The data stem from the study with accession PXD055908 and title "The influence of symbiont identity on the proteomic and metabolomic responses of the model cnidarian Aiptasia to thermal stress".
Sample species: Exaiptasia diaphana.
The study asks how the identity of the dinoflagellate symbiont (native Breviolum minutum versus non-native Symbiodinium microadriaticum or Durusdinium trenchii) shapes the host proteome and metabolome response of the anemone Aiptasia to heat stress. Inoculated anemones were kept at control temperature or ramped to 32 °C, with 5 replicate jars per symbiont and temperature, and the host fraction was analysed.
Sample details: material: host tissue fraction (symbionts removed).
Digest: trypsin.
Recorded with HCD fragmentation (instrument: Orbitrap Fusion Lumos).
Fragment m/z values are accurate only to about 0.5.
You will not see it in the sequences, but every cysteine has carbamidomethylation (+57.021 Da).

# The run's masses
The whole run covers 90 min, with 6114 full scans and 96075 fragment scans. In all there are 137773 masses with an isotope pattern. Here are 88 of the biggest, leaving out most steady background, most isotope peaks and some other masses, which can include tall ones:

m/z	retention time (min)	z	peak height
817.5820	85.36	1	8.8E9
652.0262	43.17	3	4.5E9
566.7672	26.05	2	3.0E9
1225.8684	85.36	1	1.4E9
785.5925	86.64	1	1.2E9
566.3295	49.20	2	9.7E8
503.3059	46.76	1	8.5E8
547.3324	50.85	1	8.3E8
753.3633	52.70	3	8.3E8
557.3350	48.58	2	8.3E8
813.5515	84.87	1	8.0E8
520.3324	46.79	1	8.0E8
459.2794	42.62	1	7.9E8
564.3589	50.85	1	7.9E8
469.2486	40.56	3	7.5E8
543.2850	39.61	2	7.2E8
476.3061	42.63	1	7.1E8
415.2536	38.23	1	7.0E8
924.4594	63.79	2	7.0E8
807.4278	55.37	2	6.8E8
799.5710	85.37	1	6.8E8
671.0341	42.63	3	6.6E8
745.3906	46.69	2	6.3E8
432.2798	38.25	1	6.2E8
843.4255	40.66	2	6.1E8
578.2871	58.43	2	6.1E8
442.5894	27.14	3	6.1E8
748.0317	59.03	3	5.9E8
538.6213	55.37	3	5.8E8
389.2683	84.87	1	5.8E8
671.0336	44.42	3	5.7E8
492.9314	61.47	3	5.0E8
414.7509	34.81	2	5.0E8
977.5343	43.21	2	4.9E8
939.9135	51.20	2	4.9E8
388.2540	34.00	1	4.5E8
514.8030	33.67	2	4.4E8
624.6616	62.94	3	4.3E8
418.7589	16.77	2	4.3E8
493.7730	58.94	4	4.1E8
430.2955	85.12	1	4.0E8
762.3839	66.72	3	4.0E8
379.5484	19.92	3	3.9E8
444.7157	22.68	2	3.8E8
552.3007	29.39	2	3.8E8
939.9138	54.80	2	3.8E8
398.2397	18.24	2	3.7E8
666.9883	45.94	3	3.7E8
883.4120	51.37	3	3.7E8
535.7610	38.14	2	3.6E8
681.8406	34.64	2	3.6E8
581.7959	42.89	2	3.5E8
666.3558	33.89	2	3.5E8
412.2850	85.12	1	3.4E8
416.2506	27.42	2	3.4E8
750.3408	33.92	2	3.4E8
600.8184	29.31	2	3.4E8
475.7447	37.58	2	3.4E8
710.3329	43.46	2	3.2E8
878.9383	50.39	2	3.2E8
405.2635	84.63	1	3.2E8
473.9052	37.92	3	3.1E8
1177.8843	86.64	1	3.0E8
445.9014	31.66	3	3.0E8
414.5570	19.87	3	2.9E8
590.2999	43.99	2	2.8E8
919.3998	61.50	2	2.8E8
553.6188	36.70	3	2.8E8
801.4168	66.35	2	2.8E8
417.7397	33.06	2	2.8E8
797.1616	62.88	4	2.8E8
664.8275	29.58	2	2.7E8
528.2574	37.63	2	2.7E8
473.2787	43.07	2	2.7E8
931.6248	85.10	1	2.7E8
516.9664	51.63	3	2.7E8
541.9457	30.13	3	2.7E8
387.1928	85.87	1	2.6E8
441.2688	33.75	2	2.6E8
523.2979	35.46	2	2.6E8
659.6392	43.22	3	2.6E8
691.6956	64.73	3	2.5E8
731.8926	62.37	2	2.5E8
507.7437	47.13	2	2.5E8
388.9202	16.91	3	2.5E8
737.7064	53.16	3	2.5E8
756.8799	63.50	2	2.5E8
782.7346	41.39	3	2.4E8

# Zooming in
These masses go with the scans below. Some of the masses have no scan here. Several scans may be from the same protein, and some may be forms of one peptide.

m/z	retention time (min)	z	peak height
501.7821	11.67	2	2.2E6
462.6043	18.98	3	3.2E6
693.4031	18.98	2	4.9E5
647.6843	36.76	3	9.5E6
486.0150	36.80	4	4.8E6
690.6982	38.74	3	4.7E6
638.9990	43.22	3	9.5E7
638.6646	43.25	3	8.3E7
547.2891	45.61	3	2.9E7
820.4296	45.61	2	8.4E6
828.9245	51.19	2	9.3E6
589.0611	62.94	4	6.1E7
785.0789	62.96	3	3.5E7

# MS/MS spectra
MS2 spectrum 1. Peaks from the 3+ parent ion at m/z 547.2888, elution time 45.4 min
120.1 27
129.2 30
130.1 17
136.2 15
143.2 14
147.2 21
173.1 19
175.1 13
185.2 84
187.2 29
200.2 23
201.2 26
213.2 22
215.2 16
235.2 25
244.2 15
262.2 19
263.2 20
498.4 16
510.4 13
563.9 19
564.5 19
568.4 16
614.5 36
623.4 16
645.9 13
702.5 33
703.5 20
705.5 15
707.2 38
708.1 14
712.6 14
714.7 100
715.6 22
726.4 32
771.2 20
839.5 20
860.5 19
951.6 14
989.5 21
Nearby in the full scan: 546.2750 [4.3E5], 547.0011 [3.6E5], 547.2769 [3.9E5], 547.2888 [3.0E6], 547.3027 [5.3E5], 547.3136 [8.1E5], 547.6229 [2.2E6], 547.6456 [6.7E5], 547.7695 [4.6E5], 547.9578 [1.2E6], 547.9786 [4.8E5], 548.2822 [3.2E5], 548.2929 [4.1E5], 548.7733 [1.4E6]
Assigned peaks: 147.2 [y1 +K] | 262.2 [y2 +D] | 860.5 [y7] | 989.5 [y8 +E] | 563.9 [y9 2+ +H] | 614.5 [y10 2+ +T] | 714.7 [y12 2+ +SL] | 771.2 [y13 2+ +I] | 213.2 [b2 +VI] | 129.2 [y1-H2O] | 244.2 [y2-H2O] | 705.5 [y12-H2O 2+] | 185.2 [a2] | 623.4 [a6]
Interpretation: VISLTHELEEVQDK
Posterior probability: 0.99
Competing matches: none
Source protein: Uncharacterized protein (A0A913XA20)

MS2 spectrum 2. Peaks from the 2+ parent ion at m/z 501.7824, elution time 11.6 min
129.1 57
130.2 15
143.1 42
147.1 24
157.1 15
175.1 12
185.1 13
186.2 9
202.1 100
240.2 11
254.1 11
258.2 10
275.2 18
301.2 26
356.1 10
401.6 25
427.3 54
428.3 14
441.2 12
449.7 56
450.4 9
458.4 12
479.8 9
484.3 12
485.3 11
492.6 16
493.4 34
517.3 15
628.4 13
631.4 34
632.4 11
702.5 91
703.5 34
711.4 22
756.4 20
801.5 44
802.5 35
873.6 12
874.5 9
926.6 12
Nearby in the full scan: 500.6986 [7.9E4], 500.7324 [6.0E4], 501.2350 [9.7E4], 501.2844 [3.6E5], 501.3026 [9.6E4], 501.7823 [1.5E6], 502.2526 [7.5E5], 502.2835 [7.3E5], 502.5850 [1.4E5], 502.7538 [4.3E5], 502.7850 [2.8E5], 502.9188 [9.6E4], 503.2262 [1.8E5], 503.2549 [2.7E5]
Assigned peaks: 147.1 [y1 +K] | 275.2 [y2 +K] | 517.3 [y4 +LE] | 631.4 [y5 +N] | 702.5 [y6 +A] | 801.5 [y7 +V] | 458.4 [y8 2+ +N] | 202.1 [b2 +SN] | 301.2 [b3 +V] | 129.1 [y1-H2O] | 258.2 [y2-NH3] | 185.1 [b2-NH3] | 711.4 [b7-NH3] | 632.4 [y5 13C] | 703.5 [y6 13C]
Interpretation: SNVANLEKK
Posterior probability: 0.98
Competing matches: none
Source protein: Uncharacterized protein (A0A913XA20)

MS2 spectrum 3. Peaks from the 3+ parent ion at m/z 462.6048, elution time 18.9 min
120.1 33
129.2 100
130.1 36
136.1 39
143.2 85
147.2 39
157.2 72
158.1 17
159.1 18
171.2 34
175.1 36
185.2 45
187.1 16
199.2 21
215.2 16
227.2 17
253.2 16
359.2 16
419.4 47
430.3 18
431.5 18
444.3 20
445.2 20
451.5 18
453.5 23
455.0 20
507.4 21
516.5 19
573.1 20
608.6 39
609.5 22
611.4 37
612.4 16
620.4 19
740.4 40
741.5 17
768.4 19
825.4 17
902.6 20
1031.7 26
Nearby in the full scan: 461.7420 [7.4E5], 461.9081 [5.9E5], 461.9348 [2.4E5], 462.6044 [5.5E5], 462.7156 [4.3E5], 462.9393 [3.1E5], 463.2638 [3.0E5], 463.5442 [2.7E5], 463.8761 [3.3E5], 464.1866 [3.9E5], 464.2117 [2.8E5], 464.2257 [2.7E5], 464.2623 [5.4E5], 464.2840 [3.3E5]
Assigned peaks: 147.2 [y1 +K] | 359.2 [y6 2+] | 902.6 [y8 +DA] | 1031.7 [y9 +E] | 516.5 [y9 2+] | 573.1 [y10 2+ +L] | 608.6 [y11 2+ +A] | 171.2 [b2 +AV] | 620.4 [b12 2+] | 129.2 [y1-H2O] | 507.4 [y9-H2O 2+] | 611.4 [b12-H2O 2+] | 143.2 [a2]
Interpretation: AVALEDADVVKKK
Posterior probability: 0.99
Competing matches: none
Source protein: Uncharacterized protein (A0A913XA20)

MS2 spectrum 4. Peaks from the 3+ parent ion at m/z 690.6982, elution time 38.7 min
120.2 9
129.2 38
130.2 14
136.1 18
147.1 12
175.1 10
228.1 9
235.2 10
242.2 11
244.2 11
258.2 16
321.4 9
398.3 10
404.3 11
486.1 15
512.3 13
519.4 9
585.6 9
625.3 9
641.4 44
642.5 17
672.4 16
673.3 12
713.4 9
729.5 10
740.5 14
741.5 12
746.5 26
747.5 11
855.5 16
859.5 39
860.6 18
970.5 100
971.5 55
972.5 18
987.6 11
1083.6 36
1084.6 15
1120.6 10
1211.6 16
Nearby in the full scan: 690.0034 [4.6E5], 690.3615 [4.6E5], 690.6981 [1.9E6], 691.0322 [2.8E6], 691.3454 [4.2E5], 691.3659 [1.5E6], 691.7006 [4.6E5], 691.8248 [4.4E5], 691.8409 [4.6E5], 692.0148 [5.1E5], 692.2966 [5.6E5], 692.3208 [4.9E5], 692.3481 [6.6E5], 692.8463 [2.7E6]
Assigned peaks: 147.1 [y1 +K] | 404.3 [y3 +KE] | 519.4 [y4 +D] | 746.5 [y6 +NL] | 859.5 [y7 +L] | 987.6 [y8 +Q] | 398.3 [b3 +RLQ] | 512.3 [b4 +N] | 641.4 [b5 +E] | 321.4 [b5 2+] | 740.5 [b6 +V] | 855.5 [b7 +D] | 970.5 [b8 +D] | 1083.6 [b9 +L] | 1211.6 [b10 +Q] | 258.2 [y2-H2O] | 729.5 [y6-NH3] | 242.2 [a2] | 129.2 [a1 or y1-H2O] | 486.1 [b8 2+ or y8-NH3 2+] | 642.5 [b5 13C] | 747.5 [y6 13C] | 860.6 [y7 13C] | 971.5 [b8 13C] | 1084.6 [b9 13C]
Interpretation: RLQNEVDDLQLNLDKEK
Posterior probability: 0.99
Competing matches: none
Source protein: Uncharacterized protein (A0A913XA20)

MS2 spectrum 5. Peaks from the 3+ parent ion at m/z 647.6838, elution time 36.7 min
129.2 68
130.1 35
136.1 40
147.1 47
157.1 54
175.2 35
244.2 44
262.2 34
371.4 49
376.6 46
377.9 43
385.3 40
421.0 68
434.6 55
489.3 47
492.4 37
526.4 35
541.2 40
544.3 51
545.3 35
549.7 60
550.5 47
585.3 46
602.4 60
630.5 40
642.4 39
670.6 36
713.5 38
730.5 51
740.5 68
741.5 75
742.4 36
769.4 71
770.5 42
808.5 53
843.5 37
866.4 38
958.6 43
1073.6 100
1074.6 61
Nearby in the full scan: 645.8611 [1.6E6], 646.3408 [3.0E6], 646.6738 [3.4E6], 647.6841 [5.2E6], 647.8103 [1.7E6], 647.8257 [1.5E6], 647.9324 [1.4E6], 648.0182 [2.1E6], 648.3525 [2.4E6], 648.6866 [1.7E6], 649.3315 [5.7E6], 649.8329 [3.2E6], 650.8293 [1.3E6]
Assigned peaks: 147.1 [y1 +K] | 262.2 [y2 +D] | 489.3 [y4 +NL] | 602.4 [y5 +L] | 730.5 [y6 +Q] | 843.5 [y7 +L] | 958.6 [y8 +D] | 1073.6 [y9 +D] | 526.4 [b4] | 769.4 [b6 +NE] | 385.3 [b6 2+] | 492.4 [b8 2+ +VD] | 549.7 [b9 2+ +D] | 670.6 [b11 2+ +LQ] | 129.2 [y1-H2O] | 770.5 [b6 13C] | 1074.6 [y9 13C]
Interpretation: KRLQNEVDDLQLNLDK
Posterior probability: 0.99
Competing matches: none
Source protein: Uncharacterized protein (A0A913XA20)

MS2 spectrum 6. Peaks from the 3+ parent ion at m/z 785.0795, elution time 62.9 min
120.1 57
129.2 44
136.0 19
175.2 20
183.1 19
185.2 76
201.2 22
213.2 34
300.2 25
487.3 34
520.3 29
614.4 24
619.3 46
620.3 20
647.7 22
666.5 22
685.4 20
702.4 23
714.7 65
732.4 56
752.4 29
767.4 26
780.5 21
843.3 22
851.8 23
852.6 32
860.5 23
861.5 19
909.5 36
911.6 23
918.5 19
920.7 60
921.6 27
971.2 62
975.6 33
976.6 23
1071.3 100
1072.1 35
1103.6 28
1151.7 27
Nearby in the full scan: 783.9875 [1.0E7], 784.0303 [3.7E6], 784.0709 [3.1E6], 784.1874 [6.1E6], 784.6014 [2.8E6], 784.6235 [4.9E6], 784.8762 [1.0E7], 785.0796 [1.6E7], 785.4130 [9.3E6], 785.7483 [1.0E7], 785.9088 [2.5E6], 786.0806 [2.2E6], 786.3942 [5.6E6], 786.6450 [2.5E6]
Relative to scan 1, this peptide measures about 713.37 Da heavier. Recurring here: scan 1's b2. Moved by the same mass, divided by the ion's charge: that scan's y1 to 860.5 (y7 here), y2 to 975.6 (y8 here), y9 2+ to 920.7 (y15 2+ here), y10 2+ to 971.2 (y16 2+ here), y12 2+ to 1071.3 (y18 2+ here).
Assigned peaks: 175.2 [y1 +R] | 520.3 [y4 +ESE] | 619.3 [y5 +V] | 732.4 [y6 +L] | 860.5 [y7 +K] | 975.6 [y8 +D] | 1103.6 [y9 +Q] | 666.5 [y11 2+ +EV] | 851.8 [y14 2+ +ELE] | 920.7 [y15 2+ +H] | 614.4 [y15 3+] | 971.2 [y16 2+ +T] | 647.7 [y16 3+] | 685.4 [y17 3+ +L] | 1071.3 [y18 2+ +S] | 714.7 [y18 3+] | 213.2 [b2 +VI] | 300.2 [b3 +S] | 780.5 [b7] | 1151.7 [b10 +LEE] | 911.6 [y15-H2O 2+] | 185.2 [a2] | 752.4 [a7 or y19 3+] | 620.3 [y5 13C] | 976.6 [y8 13C]
Interpretation: VISLTHELEEVQDKLVESER
Posterior probability: 0.99
Competing matches: none
Source protein: Uncharacterized protein (A0A913XA20)

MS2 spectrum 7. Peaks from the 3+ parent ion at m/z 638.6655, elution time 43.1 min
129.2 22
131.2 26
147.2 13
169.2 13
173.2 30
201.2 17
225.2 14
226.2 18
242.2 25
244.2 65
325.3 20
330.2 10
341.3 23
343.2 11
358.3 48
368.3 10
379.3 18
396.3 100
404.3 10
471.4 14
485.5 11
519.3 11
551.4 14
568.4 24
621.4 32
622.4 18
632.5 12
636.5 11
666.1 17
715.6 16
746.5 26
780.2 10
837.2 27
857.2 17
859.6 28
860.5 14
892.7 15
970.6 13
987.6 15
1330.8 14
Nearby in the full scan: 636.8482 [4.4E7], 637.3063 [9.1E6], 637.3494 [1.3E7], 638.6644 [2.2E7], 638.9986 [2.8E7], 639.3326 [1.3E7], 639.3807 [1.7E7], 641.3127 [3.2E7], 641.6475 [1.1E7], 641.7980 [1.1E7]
Against scan 4, the neutral mass is about 156.10 Da lighter. Shared peaks include that scan's y1, y3, y4, y6, y7 and y8. Shifted by that mass: that scan's b3 to 242.2 (b2 here).
Assigned peaks: 147.2 [y1 +K] | 404.3 [y3 +KE] | 519.3 [y4 +D] | 632.5 [y5 +L] | 746.5 [y6 +N] | 859.6 [y7 +L] | 987.6 [y8 +Q] | 330.2 [y8 3+] | 1330.8 [y11 +DDL] | 666.1 [y11 2+] | 715.6 [y12 2+ +V] | 780.2 [y13 2+ +E] | 837.2 [y14 2+ +N] | 242.2 [b2 +LQ] | 129.2 [y1-H2O] | 970.6 [y8-NH3] | 485.5 [y8-H2O 2+] | 225.2 [b2-NH3] | 860.5 [y7 13C]
Interpretation: LQNEVDDLQLNLDKEK
Posterior probability: 0.99
Competing matches: none
Source protein: Uncharacterized protein (A0A913XA20)

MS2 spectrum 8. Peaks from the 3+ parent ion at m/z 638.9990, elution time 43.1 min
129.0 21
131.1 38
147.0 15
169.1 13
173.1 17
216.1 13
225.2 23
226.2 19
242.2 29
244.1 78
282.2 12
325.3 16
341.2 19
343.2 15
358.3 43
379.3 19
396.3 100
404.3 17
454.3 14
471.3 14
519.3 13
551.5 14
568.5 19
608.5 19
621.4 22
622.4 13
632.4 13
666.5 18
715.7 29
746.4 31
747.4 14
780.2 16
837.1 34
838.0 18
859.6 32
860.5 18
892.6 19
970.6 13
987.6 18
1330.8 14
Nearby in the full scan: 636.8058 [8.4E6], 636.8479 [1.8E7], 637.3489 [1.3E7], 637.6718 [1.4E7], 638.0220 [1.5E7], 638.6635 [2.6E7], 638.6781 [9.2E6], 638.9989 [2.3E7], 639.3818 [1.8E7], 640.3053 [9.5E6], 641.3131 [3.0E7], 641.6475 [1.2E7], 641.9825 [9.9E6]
Assigned peaks: 147.0 [y1 +K] | 404.3 [y3 +KE] | 519.3 [y4 +D] | 632.4 [y5 +L] | 746.4 [y6 +N] | 859.6 [y7 +L] | 987.6 [y8 +Q] | 608.5 [y10 2+ +DL] | 1330.8 [y11 +D] | 715.7 [y12 2+ +V] | 780.2 [y13 2+ +E] | 837.1 [y14 2+ +N] | 242.2 [b2 +LQ] | 129.0 [y1-H2O] | 970.6 [y8-NH3] | 225.2 [b2-NH3] | 747.4 [y6 13C] | 860.5 [y7 13C]
Interpretation: LQNEVDDLQLNLDKEK selected as M+1
Posterior probability: 0.99
Competing matches: none
Source protein: Uncharacterized protein (A0A913XA20)

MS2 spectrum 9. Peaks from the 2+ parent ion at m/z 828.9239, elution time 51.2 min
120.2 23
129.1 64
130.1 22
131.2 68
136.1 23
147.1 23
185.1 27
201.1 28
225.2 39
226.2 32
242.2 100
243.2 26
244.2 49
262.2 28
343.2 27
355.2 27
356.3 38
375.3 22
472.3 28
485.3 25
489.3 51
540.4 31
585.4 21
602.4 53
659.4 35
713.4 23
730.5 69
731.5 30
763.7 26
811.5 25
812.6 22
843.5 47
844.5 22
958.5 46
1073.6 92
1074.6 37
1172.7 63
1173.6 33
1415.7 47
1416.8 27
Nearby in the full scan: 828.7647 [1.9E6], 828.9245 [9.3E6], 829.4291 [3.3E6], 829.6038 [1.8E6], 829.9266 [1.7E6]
Against scan 7, the neutral mass is about 257.14 Da lighter. The peaks in common include that scan's b2 and y1. Moved by the same mass: that scan's y4 to 262.2 (y2 here), y5 to 375.3 (y3 here), y6 to 489.3 (y4 here), y7 to 602.4 (y5 here), y8 to 730.5 (y6 here).
Assigned peaks: 147.1 [y1 +K] | 262.2 [y2 +D] | 375.3 [y3 +L] | 489.3 [y4 +N] | 602.4 [y5 +L] | 730.5 [y6 +Q] | 843.5 [y7 +L] | 958.5 [y8 +D] | 1073.6 [y9 +D] | 1172.7 [y10 +V] | 1415.7 [y12 +NE] | 242.2 [b2 +LQ] | 356.3 [b3 +N] | 485.3 [b4 +E] | 129.1 [y1-H2O] | 244.2 [y2-H2O] | 472.3 [y4-NH3] | 585.4 [y5-NH3] | 713.4 [y6-NH3] | 763.7 [y13-H2O 2+] | 225.2 [b2-NH3] | 731.5 [y6 13C] | 844.5 [y7 13C] | 1074.6 [y9 13C] | 1173.6 [y10 13C] | 1416.8 [y12 13C]
Interpretation: LQNEVDDLQLNLDK
Posterior probability: 0.99
Competing matches: none
Source protein: Uncharacterized protein (A0A913XA20)

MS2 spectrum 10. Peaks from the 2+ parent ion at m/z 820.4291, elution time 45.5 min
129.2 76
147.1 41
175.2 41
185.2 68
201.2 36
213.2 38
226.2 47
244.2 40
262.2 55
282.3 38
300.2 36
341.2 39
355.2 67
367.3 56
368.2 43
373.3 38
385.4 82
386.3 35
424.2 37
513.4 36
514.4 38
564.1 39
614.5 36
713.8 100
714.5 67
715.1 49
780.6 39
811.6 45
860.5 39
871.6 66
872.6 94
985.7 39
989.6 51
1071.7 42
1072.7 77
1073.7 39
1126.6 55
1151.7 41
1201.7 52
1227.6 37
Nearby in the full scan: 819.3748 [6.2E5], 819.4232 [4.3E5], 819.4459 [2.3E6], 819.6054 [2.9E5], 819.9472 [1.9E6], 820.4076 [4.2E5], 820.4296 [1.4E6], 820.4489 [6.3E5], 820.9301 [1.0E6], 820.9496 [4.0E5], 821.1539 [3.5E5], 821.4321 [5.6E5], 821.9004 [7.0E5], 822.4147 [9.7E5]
The same neutral mass as scan 1, in a different charge state and at about the same time. The peaks in common include that scan's b2, y1, y2, y7, y8, y9 2+, y10 2+ and y12 2+.
Assigned peaks: 147.1 [y1 +K] | 262.2 [y2 +D] | 860.5 [y7] | 989.6 [y8 +E] | 1126.6 [y9 +H] | 564.1 [y9 2+] | 1227.6 [y10 +T] | 614.5 [y10 2+] | 714.5 [y12 2+ +SL] | 213.2 [b2 +VI] | 300.2 [b3 +S] | 514.4 [b5 +LT] | 780.6 [b7 +HE] | 1151.7 [b10 +LEE] | 129.2 [y1-H2O] | 282.3 [b3-H2O] | 185.2 [a2] | 385.4 [a4] | 811.6 [prec-H2O 2+]
Interpretation: VISLTHELEEVQDK
Posterior probability: 0.99
Competing matches: none
Source protein: Uncharacterized protein (A0A913XA20)

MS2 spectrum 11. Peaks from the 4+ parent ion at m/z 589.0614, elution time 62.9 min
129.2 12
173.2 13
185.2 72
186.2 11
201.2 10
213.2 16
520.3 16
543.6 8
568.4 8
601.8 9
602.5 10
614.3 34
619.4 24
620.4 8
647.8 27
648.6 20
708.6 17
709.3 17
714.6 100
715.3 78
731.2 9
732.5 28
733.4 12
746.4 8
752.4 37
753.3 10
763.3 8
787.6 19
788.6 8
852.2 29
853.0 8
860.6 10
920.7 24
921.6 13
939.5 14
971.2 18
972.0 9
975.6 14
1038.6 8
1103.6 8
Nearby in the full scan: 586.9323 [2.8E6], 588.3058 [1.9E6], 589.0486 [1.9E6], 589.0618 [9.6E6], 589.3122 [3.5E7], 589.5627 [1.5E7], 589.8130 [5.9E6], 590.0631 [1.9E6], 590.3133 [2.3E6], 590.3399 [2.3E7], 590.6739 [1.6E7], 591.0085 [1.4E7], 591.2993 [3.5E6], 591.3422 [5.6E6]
The same neutral mass as scan 6, at another charge and at about the same time. Shared peaks include scan 6's y8, y9, y14 2+, y15 2+, y15 3+, y16 2+, y16 3+ and y18 3+.
Assigned peaks: 520.3 [y4] | 619.4 [y5 +V] | 732.5 [y6 +L] | 860.6 [y7 +K] | 975.6 [y8 +D] | 1103.6 [y9 +Q] | 601.8 [y10 2+ +V] | 731.2 [y12 2+ +EE] | 787.6 [y13 2+ +L] | 852.2 [y14 2+ +E] | 568.4 [y14 3+] | 920.7 [y15 2+ +H] | 614.3 [y15 3+] | 971.2 [y16 2+ +T] | 647.8 [y16 3+] | 714.6 [y18 3+ +SL] | 752.4 [y19 3+ +I] | 213.2 [b2 +VI] | 185.2 [a2] | 620.4 [y5 13C] | 733.4 [y6 13C]
Interpretation: VISLTHELEEVQDKLVESER
Posterior probability: 0.99
Competing matches: none
Source protein: Uncharacterized protein (A0A913XA20)

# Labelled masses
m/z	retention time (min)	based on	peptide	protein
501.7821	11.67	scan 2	SNVANLEKK	Uncharacterized protein (A0A913XA20)
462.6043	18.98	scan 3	AVALEDADVVKKK	Uncharacterized protein (A0A913XA20)
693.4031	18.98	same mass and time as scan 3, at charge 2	AVALEDADVVKKK	Uncharacterized protein (A0A913XA20)
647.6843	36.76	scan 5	KRLQNEVDDLQLNLDK	Uncharacterized protein (A0A913XA20)
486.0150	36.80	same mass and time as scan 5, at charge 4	KRLQNEVDDLQLNLDK	Uncharacterized protein (A0A913XA20)
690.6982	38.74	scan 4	RLQNEVDDLQLNLDKEK	Uncharacterized protein (A0A913XA20)
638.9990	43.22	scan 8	LQNEVDDLQLNLDKEK selected as M+1	Uncharacterized protein (A0A913XA20)
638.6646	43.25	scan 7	LQNEVDDLQLNLDKEK	Uncharacterized protein (A0A913XA20)
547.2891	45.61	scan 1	VISLTHELEEVQDK	Uncharacterized protein (A0A913XA20)
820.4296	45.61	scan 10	VISLTHELEEVQDK	Uncharacterized protein (A0A913XA20)
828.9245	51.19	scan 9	LQNEVDDLQLNLDK	Uncharacterized protein (A0A913XA20)
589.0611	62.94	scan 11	VISLTHELEEVQDKLVESER	Uncharacterized protein (A0A913XA20)
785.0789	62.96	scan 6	VISLTHELEEVQDKLVESER	Uncharacterized protein (A0A913XA20)

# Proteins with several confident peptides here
- Scans 1, 2, 3, 4, 5, 6, 7, 8, 9, 10 and 11: 8 peptides of Uncharacterized protein (A0A913XA20). These scans cover residues 1380-1392, 1419-1445 and 1481-1500 of its 1966 residues.